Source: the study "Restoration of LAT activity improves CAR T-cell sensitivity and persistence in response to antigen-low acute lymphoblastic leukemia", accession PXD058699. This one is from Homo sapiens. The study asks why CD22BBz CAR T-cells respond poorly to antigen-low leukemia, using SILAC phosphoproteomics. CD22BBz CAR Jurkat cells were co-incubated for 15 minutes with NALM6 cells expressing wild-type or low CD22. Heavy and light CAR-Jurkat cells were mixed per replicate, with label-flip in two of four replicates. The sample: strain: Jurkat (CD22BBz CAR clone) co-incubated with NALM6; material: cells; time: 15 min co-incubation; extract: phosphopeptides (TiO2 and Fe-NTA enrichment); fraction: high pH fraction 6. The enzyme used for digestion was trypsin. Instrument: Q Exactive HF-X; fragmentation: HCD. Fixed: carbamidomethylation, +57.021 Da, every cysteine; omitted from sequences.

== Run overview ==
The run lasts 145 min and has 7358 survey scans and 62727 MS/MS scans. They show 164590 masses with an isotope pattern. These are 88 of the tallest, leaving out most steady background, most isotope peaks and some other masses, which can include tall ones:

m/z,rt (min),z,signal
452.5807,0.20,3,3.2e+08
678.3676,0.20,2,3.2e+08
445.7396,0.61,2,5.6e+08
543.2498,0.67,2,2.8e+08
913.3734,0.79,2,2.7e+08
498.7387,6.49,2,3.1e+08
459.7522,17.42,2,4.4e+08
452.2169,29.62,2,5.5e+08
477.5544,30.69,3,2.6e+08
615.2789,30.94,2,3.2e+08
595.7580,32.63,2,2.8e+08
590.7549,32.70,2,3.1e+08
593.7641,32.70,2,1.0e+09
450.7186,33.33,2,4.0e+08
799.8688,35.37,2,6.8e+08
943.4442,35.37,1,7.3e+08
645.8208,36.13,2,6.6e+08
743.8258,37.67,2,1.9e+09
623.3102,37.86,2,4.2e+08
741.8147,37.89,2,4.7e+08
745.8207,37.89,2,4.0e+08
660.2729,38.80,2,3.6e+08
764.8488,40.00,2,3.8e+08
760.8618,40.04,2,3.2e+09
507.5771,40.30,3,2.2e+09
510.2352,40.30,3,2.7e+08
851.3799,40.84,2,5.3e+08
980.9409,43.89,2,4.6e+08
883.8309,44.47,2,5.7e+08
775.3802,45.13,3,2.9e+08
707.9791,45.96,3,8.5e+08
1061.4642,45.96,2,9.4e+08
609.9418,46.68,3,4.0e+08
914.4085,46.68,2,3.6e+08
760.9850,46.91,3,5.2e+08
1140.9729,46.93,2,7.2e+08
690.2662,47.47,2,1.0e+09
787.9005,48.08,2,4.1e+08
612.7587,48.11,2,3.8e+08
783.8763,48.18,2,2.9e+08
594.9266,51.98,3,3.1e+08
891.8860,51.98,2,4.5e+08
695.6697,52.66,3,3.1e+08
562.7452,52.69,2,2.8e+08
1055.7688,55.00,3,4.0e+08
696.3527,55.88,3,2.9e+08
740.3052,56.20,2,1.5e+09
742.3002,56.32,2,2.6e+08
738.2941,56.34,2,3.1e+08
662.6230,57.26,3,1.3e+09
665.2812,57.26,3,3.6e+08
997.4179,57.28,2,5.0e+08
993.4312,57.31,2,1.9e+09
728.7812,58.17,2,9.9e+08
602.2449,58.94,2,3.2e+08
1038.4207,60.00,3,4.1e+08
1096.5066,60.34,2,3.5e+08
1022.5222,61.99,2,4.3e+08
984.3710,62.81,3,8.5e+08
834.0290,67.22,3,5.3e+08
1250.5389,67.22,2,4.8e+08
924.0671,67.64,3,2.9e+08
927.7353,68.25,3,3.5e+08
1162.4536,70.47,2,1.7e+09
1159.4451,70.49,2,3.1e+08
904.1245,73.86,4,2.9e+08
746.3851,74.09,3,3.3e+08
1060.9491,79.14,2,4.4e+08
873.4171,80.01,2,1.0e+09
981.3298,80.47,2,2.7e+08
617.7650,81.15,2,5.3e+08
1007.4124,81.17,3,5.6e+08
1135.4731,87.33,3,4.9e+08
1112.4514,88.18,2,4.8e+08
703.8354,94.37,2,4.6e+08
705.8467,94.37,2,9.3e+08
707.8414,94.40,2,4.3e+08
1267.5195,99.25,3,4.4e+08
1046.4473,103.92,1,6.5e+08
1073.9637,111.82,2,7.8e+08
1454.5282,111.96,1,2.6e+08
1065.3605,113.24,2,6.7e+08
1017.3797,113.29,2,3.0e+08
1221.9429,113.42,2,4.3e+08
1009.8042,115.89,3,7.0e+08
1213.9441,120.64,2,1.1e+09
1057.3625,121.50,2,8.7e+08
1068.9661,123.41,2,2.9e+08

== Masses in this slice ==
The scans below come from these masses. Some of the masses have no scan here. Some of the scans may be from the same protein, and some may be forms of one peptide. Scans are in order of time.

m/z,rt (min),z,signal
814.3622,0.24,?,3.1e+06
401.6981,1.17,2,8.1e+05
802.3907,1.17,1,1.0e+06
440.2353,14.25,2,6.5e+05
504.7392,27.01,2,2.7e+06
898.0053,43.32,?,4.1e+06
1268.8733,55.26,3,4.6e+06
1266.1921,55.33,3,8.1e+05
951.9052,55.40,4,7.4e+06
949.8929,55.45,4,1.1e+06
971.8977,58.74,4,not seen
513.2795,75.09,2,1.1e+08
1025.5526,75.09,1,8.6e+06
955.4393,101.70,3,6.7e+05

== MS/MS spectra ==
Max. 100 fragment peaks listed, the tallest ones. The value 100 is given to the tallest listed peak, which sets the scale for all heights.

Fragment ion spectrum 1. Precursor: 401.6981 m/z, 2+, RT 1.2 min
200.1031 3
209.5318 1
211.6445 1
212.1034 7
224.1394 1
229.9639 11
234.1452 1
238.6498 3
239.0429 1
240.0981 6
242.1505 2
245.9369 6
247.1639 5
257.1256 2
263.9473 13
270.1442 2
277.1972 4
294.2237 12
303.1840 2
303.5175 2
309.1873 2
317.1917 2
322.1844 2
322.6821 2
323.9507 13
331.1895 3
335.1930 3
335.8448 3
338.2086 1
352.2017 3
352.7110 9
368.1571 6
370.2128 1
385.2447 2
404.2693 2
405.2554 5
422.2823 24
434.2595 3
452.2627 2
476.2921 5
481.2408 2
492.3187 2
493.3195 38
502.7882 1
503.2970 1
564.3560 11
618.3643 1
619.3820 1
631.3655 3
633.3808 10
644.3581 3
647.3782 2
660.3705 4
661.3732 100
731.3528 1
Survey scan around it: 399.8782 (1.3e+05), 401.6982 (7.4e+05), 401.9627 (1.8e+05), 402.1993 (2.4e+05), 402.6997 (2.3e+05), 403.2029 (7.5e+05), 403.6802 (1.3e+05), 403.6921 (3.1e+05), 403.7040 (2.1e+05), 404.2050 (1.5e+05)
Best candidate: AS(+79.97)AAQLR(+6.02) 0.90
From: NEDD8-conjugating enzyme Ubc12 (UBE2M, P61081)
Matched peaks:
294.2237,y2+
422.2823,y3+
493.3195,y4+
247.1639,y4++
564.3560,y5+
731.3528,y6+
239.0429,b2+
277.1972,y2-NH3+
404.2693,y3-H2O+
405.2554,y3-NH3+
476.2921,y4-NH3+
238.6498,y4-NH3++
633.3808,y6-H3PO4+
317.1917,y6-H3PO4++
212.1034,b3-H3PO4+
352.7110,precursor-H3PO4++

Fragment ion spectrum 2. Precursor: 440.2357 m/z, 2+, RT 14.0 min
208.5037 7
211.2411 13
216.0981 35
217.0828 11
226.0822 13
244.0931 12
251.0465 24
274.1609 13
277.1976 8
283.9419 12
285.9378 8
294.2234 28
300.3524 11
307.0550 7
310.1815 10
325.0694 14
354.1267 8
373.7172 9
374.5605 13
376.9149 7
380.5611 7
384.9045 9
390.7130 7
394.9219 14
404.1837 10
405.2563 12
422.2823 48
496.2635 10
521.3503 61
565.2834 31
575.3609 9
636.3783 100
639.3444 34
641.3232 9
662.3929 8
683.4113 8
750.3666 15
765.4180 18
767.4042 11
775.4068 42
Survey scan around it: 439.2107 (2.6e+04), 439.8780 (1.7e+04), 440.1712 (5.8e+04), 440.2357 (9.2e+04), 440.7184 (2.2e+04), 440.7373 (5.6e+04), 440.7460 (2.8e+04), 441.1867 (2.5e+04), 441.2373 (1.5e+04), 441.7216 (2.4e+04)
Best candidate: NEDVQLR(+6.02) 0.99
From: Serine/threonine-protein phosphatase 2A 65 kDa regulatory subunit A alpha isoform (PPP2R1A, P30153) (or a close relative)
Matched peaks:
294.2234,y2+
422.2823,y3+
521.3503,y4+
636.3783,y5+
765.4180,y6+
244.0931,b2+
277.1976,y2-NH3+
405.2563,y3-NH3+
310.1815,y5-NH3++
226.0822,b2-H2O+
216.0981,a2+

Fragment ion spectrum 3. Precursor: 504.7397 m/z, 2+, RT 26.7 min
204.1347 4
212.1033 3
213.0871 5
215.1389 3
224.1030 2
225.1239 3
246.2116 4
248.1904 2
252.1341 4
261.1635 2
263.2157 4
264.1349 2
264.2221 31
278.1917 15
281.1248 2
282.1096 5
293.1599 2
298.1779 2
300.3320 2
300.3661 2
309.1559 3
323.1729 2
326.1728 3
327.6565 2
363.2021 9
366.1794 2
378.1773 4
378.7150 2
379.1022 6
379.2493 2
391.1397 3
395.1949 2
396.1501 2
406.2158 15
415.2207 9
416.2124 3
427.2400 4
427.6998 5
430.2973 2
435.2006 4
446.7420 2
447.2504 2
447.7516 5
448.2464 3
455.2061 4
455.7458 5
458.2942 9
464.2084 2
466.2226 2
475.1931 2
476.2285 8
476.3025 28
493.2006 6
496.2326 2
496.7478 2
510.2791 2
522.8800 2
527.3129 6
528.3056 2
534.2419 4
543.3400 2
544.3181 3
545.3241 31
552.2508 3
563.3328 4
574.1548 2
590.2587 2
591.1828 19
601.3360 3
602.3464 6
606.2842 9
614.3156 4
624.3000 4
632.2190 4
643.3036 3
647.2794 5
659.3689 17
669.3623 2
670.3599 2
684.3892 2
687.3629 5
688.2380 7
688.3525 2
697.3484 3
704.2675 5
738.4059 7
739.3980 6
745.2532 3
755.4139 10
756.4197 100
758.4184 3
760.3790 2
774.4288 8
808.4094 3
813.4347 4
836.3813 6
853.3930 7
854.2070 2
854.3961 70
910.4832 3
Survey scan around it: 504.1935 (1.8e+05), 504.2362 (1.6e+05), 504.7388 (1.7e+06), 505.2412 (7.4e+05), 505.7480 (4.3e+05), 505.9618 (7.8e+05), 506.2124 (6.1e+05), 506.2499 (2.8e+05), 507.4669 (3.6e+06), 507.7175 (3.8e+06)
Best candidate: GPPNS(+79.97)PDLK(+4.03) 0.99
From: Rho guanine nucleotide exchange factor 18 (ARHGEF18, Q6ZSZ5)
Matched peaks:
264.2221,y2+
379.2493,y3+
476.3025,y4+
643.3036,y5+
854.3961,y7+
427.6998,y7++
476.2285,y8++
252.1341,b3+
366.1794,b4+
745.2532,b7+
246.2116,y2-H2O+
458.2942,y4-H2O+
545.3241,y5-H3PO4+
659.3689,y6-H3PO4+
756.4197,y7-H3PO4+
836.3813,y7-H2O+
378.7150,y7-H3PO4++
427.2400,y8-H3PO4++
435.2006,b5-H3PO4+
647.2794,b7-H3PO4+
455.7458,precursor-H3PO4++
212.1033,internal-PN
213.0871,internal-PD
309.1559,internal-PPN
326.1728,internal-PDL
379.1022,internal-PNS(+79.97)
591.1828,internal-PNS(+79.97)PD
688.2380,internal-PPNS(+79.97)PD
704.2675,internal-PNS(+79.97)PDL

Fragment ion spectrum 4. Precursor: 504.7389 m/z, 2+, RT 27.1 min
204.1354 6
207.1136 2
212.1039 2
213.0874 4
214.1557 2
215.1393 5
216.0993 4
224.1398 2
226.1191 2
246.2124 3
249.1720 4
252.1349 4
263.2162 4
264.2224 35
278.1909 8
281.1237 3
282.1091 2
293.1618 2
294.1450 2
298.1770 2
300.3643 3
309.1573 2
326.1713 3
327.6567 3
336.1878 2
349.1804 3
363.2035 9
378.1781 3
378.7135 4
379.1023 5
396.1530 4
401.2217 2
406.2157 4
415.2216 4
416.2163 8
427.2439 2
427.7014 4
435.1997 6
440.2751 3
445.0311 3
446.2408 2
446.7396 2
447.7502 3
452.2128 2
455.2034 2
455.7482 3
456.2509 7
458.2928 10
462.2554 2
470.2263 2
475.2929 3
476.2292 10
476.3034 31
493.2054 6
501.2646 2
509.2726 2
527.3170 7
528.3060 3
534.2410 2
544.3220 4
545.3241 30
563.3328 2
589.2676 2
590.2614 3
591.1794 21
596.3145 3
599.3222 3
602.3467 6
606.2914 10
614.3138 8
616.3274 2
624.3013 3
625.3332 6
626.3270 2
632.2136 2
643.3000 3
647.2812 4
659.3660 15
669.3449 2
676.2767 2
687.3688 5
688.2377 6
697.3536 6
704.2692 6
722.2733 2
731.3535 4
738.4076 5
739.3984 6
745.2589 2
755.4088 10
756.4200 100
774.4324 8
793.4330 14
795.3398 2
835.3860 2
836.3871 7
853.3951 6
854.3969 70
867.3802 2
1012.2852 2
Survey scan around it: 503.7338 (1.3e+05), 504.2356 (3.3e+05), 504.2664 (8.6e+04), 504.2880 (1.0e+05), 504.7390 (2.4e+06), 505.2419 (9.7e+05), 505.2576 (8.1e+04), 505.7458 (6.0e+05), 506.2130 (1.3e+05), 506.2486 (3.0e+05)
The same precursor as scan 3 and at about the same time. Shared peaks include that scan's b3+, b7+, y2+, y4+, y5+, y7+, y7++ and y8++.
Best candidate: GPPNS(+79.97)PDLK(+4.03) 0.99
From: Rho guanine nucleotide exchange factor 18 (ARHGEF18, Q6ZSZ5)
Matched peaks:
264.2224,y2+
476.3034,y4+
643.3000,y5+
854.3969,y7+
427.7014,y7++
476.2292,y8++
252.1349,b3+
745.2589,b7+
246.2124,y2-H2O+
458.2928,y4-H2O+
545.3241,y5-H3PO4+
659.3660,y6-H3PO4+
756.4200,y7-H3PO4+
836.3871,y7-H2O+
378.7135,y7-H3PO4++
427.2439,y8-H3PO4++
435.1997,b5-H3PO4+
647.2812,b7-H3PO4+
224.1398,a3+
455.7482,precursor-H3PO4++
212.1039,internal-PN
213.0874,internal-PD
309.1573,internal-PPN
326.1713,internal-PDL
379.1023,internal-PNS(+79.97)
591.1794,internal-PNS(+79.97)PD
688.2377,internal-PPNS(+79.97)PD
704.2692,internal-PNS(+79.97)PDL

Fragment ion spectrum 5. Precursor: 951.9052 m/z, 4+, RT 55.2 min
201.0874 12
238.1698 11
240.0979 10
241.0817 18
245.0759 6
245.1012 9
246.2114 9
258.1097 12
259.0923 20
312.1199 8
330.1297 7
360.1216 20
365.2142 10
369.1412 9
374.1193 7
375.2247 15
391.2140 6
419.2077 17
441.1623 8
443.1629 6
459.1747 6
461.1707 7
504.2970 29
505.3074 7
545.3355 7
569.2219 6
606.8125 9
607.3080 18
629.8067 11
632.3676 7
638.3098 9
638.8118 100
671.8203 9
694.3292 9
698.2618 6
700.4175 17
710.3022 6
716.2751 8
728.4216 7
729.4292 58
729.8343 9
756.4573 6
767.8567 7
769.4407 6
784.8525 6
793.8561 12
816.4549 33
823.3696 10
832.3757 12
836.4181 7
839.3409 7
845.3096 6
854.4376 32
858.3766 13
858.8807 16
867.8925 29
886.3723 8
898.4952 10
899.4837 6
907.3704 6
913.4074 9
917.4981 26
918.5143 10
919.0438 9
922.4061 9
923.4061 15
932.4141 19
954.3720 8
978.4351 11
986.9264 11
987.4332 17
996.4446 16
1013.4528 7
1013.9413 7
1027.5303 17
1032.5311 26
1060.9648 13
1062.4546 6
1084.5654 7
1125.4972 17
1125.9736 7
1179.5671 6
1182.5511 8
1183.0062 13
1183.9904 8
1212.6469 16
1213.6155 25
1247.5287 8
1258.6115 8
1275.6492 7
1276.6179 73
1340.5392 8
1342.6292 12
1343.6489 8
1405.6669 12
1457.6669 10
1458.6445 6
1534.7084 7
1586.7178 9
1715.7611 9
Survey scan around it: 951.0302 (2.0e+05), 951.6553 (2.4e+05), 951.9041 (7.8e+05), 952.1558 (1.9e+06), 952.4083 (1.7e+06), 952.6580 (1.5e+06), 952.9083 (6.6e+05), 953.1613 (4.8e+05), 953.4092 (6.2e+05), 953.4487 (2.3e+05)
Best candidate: IK(+4.03)EEPVS(+79.97)EEGEEDEEQEAEEEPM(+15.99)DTSPSGLHSK(+4.03) 0.99
From: DNA-directed RNA polymerase III subunit RPC5 (POLR3E, Q9NVU0)
Matched peaks:
238.1698,y2+
375.2247,y3+
545.3355,y5+
632.3676,y6+
729.4292,y7+
365.2142,y7++
816.4549,y8+
917.4981,y9+
1032.5311,y10+
1179.5671,y11+
1276.6179,y12+
638.8118,y12++
1405.6669,y13+
1534.7084,y14+
767.8567,y14++
832.3757,y15++
867.8925,y16++
932.4141,y17++
1060.9648,y19++
1183.0062,y21++
1247.5287,y22++
1340.5392,y24++
246.2114,b2+
504.2970,b4+
700.4175,b6+
996.4446,b8+
1125.4972,b9+
907.3704,b15++
899.4837,y9-H2O+
1258.6115,y12-H2O+
606.8125,y12-CH4SO++
629.8067,y12-H2O++
694.3292,y13-H2O++
823.3696,y15-H2O++
858.8807,y16-H2O++
923.4061,y17-H2O++
987.4332,y18-H2O++
769.4407,b7-H3PO4+
898.4952,b8-H3PO4+
978.4351,b8-H2O+
1027.5303,b9-H3PO4+
1084.5654,b10-H3PO4+
607.3080,b11-H3PO4++
1342.6292,b12-H3PO4+
671.8203,b12-H3PO4++
1457.6669,b13-H3PO4+
1586.7178,b14-H3PO4+
793.8561,b14-H3PO4++
1715.7611,b15-H3PO4+
858.3766,b15-H3PO4++
922.4061,b16-H3PO4++
986.9264,b17-H3PO4++
201.0874,internal-EA
240.0979,internal-EQ-H2O
241.0817,internal-EE-H2O
245.0759,internal-ED
258.1097,internal-EQ
259.0923,internal-EE
312.1199,internal-EAE-H2O
330.1297,internal-EAE
360.1216,internal-PM(+15.99)D
374.1193,internal-EED
391.2140,internal-K(+4.03)EE
459.1747,internal-EAEE
461.1707,internal-PM(+15.99)DT

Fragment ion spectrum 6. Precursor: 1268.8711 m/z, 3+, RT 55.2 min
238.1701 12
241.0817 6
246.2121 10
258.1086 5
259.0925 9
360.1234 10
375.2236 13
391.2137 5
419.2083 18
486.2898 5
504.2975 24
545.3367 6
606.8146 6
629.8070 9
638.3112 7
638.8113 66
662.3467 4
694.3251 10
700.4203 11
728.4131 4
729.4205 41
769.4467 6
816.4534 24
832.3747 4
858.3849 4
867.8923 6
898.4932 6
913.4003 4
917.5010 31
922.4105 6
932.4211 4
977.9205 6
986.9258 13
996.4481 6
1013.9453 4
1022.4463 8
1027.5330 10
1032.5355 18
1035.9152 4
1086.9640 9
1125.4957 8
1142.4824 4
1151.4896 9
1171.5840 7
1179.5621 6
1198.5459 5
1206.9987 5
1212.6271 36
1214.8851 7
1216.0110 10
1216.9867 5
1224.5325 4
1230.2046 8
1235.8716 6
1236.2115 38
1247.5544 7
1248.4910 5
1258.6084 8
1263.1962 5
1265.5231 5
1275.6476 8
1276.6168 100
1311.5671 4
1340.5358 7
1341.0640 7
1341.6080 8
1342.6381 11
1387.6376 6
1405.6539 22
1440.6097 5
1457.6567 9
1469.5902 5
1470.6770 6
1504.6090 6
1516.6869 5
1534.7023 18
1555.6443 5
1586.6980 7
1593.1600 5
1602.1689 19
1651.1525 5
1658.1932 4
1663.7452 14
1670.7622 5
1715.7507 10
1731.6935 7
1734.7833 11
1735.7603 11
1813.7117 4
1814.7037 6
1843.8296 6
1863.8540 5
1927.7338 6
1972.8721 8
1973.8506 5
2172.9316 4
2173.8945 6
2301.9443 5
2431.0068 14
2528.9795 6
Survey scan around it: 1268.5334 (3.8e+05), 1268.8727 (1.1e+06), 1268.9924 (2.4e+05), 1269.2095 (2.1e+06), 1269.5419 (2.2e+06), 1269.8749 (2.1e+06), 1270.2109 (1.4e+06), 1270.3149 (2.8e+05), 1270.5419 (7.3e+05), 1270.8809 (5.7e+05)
Same neutral mass as scan 5, at another charge and at about the same time. The peaks in common include that scan's y11+, y12+, y12++, y13+, y14+, y15++, y16++ and y17++.
Best candidate: IK(+4.03)EEPVS(+79.97)EEGEEDEEQEAEEEPM(+15.99)DTSPSGLHSK(+4.03) 0.99
From: DNA-directed RNA polymerase III subunit RPC5 (POLR3E, Q9NVU0)
Matched peaks:
238.1701,y2+
545.3367,y5+
729.4205,y7+
816.4534,y8+
917.5010,y9+
1032.5355,y10+
1179.5621,y11+
1276.6168,y12+
638.8113,y12++
1405.6539,y13+
1534.7023,y14+
1663.7452,y15+
832.3747,y15++
1734.7833,y16+
867.8923,y16++
932.4211,y17++
1469.5902,y26++
1651.1525,y29++
246.2121,b2+
504.2975,b4+
700.4203,b6+
996.4481,b8+
1125.4957,b9+
1311.5671,b11+
1440.6097,b12+
1555.6443,b13+
1813.7117,b15+
1035.9152,b17++
2528.9795,b21+
1258.6084,y12-H2O+
606.8146,y12-CH4SO++
629.8070,y12-H2O++
1387.6376,y13-H2O+
694.3251,y13-H2O++
1516.6869,y14-H2O+
1973.8506,y18-H2O+
1602.1689,y29-H3PO4++
486.2898,b4-H2O+
769.4467,b7-H3PO4+
898.4932,b8-H3PO4+
1027.5330,b9-H3PO4+
1342.6381,b12-H3PO4+
1457.6567,b13-H3PO4+
1586.6980,b14-H3PO4+
1715.7507,b15-H3PO4+
858.3849,b15-H3PO4++
922.4105,b16-H3PO4++
986.9258,b17-H3PO4++
1022.4463,b18-H3PO4++
2172.9316,b19-H3PO4+
1086.9640,b19-H3PO4++
2301.9443,b20-H3PO4+
1151.4896,b20-H3PO4++
2431.0068,b21-H3PO4+
1216.0110,b21-H3PO4++
1236.2115,precursor-H3PO4+++
1263.1962,precursor-NH3+++
241.0817,internal-EE-H2O
258.1086,internal-EQ
259.0925,internal-EE
360.1234,internal-PM(+15.99)D
391.2137,internal-K(+4.03)EE
1814.7037,b15+ M+1

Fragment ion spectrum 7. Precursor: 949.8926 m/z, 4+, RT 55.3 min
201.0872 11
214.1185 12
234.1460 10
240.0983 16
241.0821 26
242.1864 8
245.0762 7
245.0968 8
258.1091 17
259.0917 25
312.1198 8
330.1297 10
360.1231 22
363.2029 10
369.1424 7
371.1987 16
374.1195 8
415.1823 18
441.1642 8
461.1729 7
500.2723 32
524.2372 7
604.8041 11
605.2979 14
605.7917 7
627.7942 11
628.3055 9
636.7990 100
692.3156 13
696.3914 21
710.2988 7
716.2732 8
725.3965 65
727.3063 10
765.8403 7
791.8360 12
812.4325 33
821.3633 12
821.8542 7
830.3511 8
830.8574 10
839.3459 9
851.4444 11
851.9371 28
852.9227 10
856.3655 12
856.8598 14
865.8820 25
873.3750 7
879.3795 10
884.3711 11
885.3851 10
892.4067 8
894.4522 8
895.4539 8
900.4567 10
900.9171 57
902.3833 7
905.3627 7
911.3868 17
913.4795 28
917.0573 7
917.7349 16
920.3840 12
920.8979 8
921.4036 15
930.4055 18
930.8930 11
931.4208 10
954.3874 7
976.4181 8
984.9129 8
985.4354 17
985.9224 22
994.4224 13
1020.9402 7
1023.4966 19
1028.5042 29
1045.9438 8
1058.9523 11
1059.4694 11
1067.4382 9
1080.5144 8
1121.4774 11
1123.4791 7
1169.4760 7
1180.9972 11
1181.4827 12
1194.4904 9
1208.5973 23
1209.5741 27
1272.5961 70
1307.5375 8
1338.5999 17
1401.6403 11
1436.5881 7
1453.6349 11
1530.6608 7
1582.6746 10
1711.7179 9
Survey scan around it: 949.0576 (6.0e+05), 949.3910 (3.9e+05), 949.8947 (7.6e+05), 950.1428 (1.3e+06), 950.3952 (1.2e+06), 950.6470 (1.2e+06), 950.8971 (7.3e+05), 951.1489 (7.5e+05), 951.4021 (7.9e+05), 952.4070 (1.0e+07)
Best candidate: IKEEPVS(+79.97)EEGEEDEEQEAEEEPM(+15.99)DTSPSGLHSK 0.99
From: DNA-directed RNA polymerase III subunit RPC5 (POLR3E, Q9NVU0)
Matched peaks:
234.1460,y2+
371.1987,y3+
725.3965,y7+
363.2029,y7++
812.4325,y8+
913.4795,y9+
1028.5042,y10+
1272.5961,y12+
636.7990,y12++
1401.6403,y13+
1530.6608,y14+
765.8403,y14++
830.3511,y15++
865.8820,y16++
930.4055,y17++
994.4224,y18++
1058.9523,y19++
1123.4791,y20++
1180.9972,y21++
242.1864,b2+
500.2723,b4+
696.3914,b6+
1121.4774,b9+
1307.5375,b11+
1436.5881,b12+
905.3627,b15++
895.4539,y9-H2O+
1208.5973,y12-CH4SO+
604.8041,y12-CH4SO++
627.7942,y12-H2O++
692.3156,y13-H2O++
821.3633,y15-H2O++
821.8542,y15-NH3++
921.4036,y17-H2O++
985.4354,y18-H2O++
985.9224,y18-NH3++
894.4522,b8-H3PO4+
1023.4966,b9-H3PO4+
1080.5144,b10-H3PO4+
1209.5741,b11-H3PO4+
1338.5999,b12-H3PO4+
1453.6349,b13-H3PO4+
1582.6746,b14-H3PO4+
791.8360,b14-H3PO4++
1711.7179,b15-H3PO4+
856.3655,b15-H3PO4++
920.3840,b16-H3PO4++
984.9129,b17-H3PO4++
201.0872,internal-EA
240.0983,internal-EQ-H2O
241.0821,internal-EE-H2O
245.0762,internal-ED
245.0968,internal-PM(+15.99)
258.1091,internal-EQ
259.0917,internal-EE
312.1198,internal-EAE-H2O
330.1297,internal-EAE
360.1231,internal-PM(+15.99)D
374.1195,internal-EED
461.1729,internal-PM(+15.99)DT
830.8574,y15++ M+1
856.8598,b15-H3PO4++ M+1

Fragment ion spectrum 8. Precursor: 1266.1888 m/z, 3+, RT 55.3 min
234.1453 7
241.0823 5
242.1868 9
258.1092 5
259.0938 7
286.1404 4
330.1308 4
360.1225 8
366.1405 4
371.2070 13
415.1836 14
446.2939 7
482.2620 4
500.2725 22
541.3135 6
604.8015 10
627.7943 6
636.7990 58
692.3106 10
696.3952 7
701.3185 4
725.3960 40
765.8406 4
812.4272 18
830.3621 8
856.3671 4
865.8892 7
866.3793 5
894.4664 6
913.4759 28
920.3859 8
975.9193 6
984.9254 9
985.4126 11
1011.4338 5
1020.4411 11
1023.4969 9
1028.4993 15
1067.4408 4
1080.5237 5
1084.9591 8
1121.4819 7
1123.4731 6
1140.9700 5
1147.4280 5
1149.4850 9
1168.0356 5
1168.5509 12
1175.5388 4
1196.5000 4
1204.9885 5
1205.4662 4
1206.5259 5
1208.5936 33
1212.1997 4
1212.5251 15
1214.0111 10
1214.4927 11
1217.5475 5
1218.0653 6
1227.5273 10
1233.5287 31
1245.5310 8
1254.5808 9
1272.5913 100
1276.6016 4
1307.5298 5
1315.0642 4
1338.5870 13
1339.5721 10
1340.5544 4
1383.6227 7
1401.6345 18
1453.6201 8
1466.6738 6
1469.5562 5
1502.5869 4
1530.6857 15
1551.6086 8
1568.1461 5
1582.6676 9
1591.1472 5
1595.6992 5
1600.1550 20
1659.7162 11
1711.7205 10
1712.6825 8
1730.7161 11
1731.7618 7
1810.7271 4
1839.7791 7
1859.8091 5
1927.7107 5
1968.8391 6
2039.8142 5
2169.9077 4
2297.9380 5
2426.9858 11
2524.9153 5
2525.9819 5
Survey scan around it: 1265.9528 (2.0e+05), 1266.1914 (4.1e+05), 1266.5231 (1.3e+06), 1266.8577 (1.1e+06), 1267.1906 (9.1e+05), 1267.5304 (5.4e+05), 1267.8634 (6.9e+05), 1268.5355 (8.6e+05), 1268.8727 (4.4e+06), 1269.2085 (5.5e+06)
The same neutral mass as scan 7, at another charge and at about the same time. The peaks in common include that scan's y12+, y12++, y13+, y14+, y14++, y15++, y16++ and y20++.
Best candidate: IKEEPVS(+79.97)EEGEEDEEQEAEEEPM(+15.99)DTSPSGLHSK 0.99
From: DNA-directed RNA polymerase III subunit RPC5 (POLR3E, Q9NVU0)
Matched peaks:
234.1453,y2+
371.2070,y3+
541.3135,y5+
725.3960,y7+
812.4272,y8+
913.4759,y9+
1028.4993,y10+
1175.5388,y11+
1272.5913,y12+
636.7990,y12++
1401.6345,y13+
701.3185,y13++
1530.6857,y14+
765.8406,y14++
1659.7162,y15+
830.3621,y15++
865.8892,y16++
1859.8091,y17+
1123.4731,y20++
242.1868,b2+
500.2725,b4+
696.3952,b6+
1121.4819,b9+
1307.5298,b11+
1551.6086,b13+
1208.5936,y12-CH4SO+
1254.5808,y12-H2O+
604.8015,y12-CH4SO++
627.7943,y12-H2O++
1383.6227,y13-H2O+
692.3106,y13-H2O++
1466.6738,y14-CH4SO+
1600.1550,y29-H3PO4++
482.2620,b4-H2O+
894.4664,b8-H3PO4+
1023.4969,b9-H3PO4+
1080.5237,b10-H3PO4+
1453.6201,b13-H3PO4+
1582.6676,b14-H3PO4+
1711.7205,b15-H3PO4+
856.3671,b15-H3PO4++
1839.7791,b16-H3PO4+
920.3859,b16-H3PO4++
1968.8391,b17-H3PO4+
984.9254,b17-H3PO4++
1020.4411,b18-H3PO4++
1084.9591,b19-H3PO4++
2297.9380,b20-H3PO4+
1149.4850,b20-H3PO4++
2426.9858,b21-H3PO4+
1214.0111,b21-H3PO4++
1233.5287,precursor-H3PO4+++
241.0823,internal-EE-H2O
258.1092,internal-EQ
259.0938,internal-EE
286.1404,internal-TSP
330.1308,internal-EAE
360.1225,internal-PM(+15.99)D

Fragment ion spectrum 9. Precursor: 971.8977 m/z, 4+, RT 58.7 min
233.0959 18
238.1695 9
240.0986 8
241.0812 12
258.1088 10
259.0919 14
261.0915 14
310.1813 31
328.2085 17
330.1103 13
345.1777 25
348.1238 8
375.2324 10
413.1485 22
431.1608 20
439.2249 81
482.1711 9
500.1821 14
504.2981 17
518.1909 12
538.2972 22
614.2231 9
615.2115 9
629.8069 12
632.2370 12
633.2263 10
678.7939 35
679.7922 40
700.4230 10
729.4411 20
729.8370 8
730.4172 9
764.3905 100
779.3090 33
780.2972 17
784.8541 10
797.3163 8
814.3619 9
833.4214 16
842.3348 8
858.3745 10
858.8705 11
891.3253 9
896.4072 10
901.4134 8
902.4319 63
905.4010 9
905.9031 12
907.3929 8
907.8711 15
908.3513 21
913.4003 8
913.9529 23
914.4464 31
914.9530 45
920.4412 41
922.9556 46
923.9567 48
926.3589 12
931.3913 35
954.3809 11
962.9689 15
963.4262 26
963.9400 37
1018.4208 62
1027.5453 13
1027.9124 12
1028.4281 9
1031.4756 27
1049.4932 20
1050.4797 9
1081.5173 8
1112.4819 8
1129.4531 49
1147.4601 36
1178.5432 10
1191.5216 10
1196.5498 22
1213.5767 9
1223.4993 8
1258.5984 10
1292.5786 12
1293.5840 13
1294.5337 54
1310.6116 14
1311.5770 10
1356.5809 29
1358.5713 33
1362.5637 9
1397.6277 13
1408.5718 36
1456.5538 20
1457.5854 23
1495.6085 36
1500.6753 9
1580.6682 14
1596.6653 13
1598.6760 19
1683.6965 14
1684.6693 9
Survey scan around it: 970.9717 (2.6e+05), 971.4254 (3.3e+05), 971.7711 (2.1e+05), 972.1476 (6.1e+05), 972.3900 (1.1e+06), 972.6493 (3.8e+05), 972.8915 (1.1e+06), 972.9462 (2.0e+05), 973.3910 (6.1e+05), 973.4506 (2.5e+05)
Relative to scan 5, the neutral mass is about 79.97 Da heavier. Recurring here: that scan's b4+, b6+, y2+ and y3+. Shifted by that mass, divided by the ion's charge: scan 5's y8+ to 896.4072, y10+ to 1112.4819, y12+ to 1356.5809, y12++ to 678.7939, y16++ to 907.8711.
Best candidate: IK(+4.03)EEPVS(+79.97)EEGEEDEEQEAEEEPM(+15.99)DTS(+79.97)PSGLHSK(+4.03) 0.50 / IK(+4.03)EEPVS(+79.97)EEGEEDEEQEAEEEPM(+15.99)DTSPS(+79.97)GLHSK(+4.03) 0.15 / IK(+4.03)EEPVS(+79.97)EEGEEDEEQEAEEEPM(+15.99)DT(+79.97)SPSGLHSK(+4.03) 0.05
From: DNA-directed RNA polymerase III subunit RPC5 (POLR3E, Q9NVU0), if the peptide is right
Matched peaks for the first candidate:
238.1695,y2+
375.2324,y3+
896.4072,y8+
1112.4819,y10+
1356.5809,y12+
678.7939,y12++
907.8711,y16++
504.2981,b4+
700.4230,b6+
1311.5770,b11+
1684.6693,b14+
1258.5984,y12-H3PO4+
1292.5786,y12-CH4SO+
629.8069,y12-H3PO4++
1596.6653,y14-H2O+
1027.9124,y18-NH3++
1213.5767,b11-H3PO4+
1294.5337,b11-NH3+
858.3745,b15-H3PO4++
858.8705,b15-H3PO4++ M+1
1293.5840,y12-CH4SO+ M+1

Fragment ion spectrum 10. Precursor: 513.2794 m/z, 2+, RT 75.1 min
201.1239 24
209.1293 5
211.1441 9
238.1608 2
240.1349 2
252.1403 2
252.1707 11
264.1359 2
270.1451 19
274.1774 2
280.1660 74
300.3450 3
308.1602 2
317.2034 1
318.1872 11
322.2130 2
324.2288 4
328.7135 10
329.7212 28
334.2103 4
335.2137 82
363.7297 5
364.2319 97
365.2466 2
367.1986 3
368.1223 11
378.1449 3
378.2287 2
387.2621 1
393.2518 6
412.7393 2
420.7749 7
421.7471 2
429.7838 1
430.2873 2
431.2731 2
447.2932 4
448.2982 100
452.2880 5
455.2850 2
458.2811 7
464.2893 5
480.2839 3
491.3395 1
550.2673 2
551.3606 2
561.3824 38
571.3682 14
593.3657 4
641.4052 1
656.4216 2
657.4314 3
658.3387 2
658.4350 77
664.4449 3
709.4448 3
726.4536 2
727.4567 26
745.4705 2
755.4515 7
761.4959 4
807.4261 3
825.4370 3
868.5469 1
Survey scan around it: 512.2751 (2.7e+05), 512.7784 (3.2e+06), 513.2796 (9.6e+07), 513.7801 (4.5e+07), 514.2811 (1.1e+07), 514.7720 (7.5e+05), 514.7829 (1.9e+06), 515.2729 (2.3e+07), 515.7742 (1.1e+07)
Best candidate: SLS(+79.97)PILPGR(+6.02) 0.99
From: Rho guanine nucleotide exchange factor 18 (ARHGEF18, Q6ZSZ5)
Matched peaks:
238.1608,y2+
335.2137,y3+
448.2982,y4+
561.3824,y5+
658.4350,y6+
329.7212,y6++
825.4370,y7+
201.1239,b2+
368.1223,b3+
317.2034,y3-H2O+
318.1872,y3-NH3+
430.2873,y4-H2O+
431.2731,y4-NH3+
641.4052,y6-NH3+
727.4567,y7-H3PO4+
807.4261,y7-H2O+
364.2319,y7-H3PO4++
420.7749,y8-H3PO4++
270.1451,b3-H3PO4+
367.1986,b4-H3PO4+
480.2839,b5-H3PO4+
593.3657,b6-H3PO4+
464.2893,precursor-H3PO4++
211.1441,internal-PI
324.2288,internal-PIL
378.1449,internal-LS(+79.97)P

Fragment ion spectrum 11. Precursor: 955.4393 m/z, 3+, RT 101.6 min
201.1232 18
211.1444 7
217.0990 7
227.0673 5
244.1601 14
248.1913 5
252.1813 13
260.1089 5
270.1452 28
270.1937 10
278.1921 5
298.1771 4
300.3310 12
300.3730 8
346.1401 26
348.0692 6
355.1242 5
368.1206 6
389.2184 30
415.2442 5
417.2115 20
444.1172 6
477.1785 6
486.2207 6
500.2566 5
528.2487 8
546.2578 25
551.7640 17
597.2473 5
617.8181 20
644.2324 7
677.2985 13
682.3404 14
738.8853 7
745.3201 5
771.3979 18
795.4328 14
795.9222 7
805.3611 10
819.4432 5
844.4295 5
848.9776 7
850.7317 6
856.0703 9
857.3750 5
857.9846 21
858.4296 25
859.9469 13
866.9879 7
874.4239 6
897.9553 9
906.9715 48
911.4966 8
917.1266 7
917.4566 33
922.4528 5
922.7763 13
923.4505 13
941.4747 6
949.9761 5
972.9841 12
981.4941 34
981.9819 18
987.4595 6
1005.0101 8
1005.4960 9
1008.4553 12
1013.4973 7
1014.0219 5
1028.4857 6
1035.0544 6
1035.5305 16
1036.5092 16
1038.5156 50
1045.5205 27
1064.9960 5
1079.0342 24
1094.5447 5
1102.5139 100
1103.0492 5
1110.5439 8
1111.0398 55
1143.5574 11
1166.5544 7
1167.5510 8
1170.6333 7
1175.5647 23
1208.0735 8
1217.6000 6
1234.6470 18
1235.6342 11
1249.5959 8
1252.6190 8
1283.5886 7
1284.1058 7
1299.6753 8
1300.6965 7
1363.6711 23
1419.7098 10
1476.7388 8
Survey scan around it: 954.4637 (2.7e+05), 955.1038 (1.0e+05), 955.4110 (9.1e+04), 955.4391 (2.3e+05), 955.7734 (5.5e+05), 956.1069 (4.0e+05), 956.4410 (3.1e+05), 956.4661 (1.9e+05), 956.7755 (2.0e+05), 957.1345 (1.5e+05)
Best candidate: SLS(+79.97)FEMQQDELIEK(+4.03)PM(+15.99)SPMQYAR(+6.02) 0.95
From: Influenza virus NS1A-binding protein (IVNS1ABP, Q9Y6Y0)
Matched peaks:
415.2442,y3+
771.3979,y6+
858.4296,y7+
1102.5139,y9+
551.7640,y9++
1234.6470,y10+
617.8181,y10++
1363.6711,y11+
682.3404,y11++
1476.7388,y12+
738.8853,y12++
795.4328,y13++
859.9469,y14++
917.4566,y15++
981.4941,y16++
1045.5205,y17++
1111.0398,y18++
1175.5647,y19++
201.1232,b2+
368.1206,b3+
644.2324,b5+
987.4595,y8-H2O+
1038.5156,y9-CH4SO+
1170.6333,y10-CH4SO+
1217.6000,y10-NH3+
1299.6753,y11-CH4SO+
972.9841,y16-NH3++
1036.5092,y17-H2O++
1079.0342,y18-CH4SO++
1143.5574,y19-CH4SO++
1166.5544,y19-H2O++
1283.5886,y21-H3PO4++
270.1452,b3-H3PO4+
417.2115,b4-H3PO4+
546.2578,b5-H3PO4+
677.2985,b6-H3PO4+
805.3611,b7-H3PO4+
922.7763,precursor-H3PO4+++
260.1089,internal-MQ
444.1172,internal-S(+79.97)FE
486.2207,internal-QDEL

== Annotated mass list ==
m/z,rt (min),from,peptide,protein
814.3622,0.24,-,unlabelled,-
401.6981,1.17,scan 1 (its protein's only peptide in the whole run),AS(+79.97)AAQLR(+6.02),UBE2M (rests on one peptide)
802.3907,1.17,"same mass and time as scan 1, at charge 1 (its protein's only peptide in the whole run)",AS(+79.97)AAQLR(+6.02),UBE2M (rests on one peptide)
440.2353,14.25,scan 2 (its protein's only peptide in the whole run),NEDVQLR(+6.02),PPP2R1A (or a close relative) (rests on one peptide)
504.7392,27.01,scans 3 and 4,GPPNS(+79.97)PDLK(+4.03),ARHGEF18
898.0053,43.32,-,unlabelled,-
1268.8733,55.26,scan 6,IK(+4.03)EEPVS(+79.97)EEGEEDEEQEAEEEPM(+15.99)DTSPSGLHSK(+4.03),POLR3E
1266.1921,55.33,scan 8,IKEEPVS(+79.97)EEGEEDEEQEAEEEPM(+15.99)DTSPSGLHSK,POLR3E
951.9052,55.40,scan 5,IK(+4.03)EEPVS(+79.97)EEGEEDEEQEAEEEPM(+15.99)DTSPSGLHSK(+4.03),POLR3E
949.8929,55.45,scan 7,IKEEPVS(+79.97)EEGEEDEEQEAEEEPM(+15.99)DTSPSGLHSK,POLR3E
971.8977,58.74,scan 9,IK(+4.03)EEPVS(+79.97)EEGEEDEEQEAEEEPM(+15.99)DTS(+79.97)PSGLHSK(+4.03) (uncertain),"POLR3E, if the peptide is right"
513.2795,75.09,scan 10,SLS(+79.97)PILPGR(+6.02),ARHGEF18
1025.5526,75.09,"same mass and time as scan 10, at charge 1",SLS(+79.97)PILPGR(+6.02),ARHGEF18
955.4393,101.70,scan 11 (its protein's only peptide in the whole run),SLS(+79.97)FEMQQDELIEK(+4.03)PM(+15.99)SPMQYAR(+6.02),IVNS1ABP (rests on one peptide)

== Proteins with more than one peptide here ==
- Scans 3, 4 and 10: 2 peptides of Rho guanine nucleotide exchange factor 18 (ARHGEF18, Q6ZSZ5). These scans cover residues 944-952 and 1289-1297 of its 1361 residues.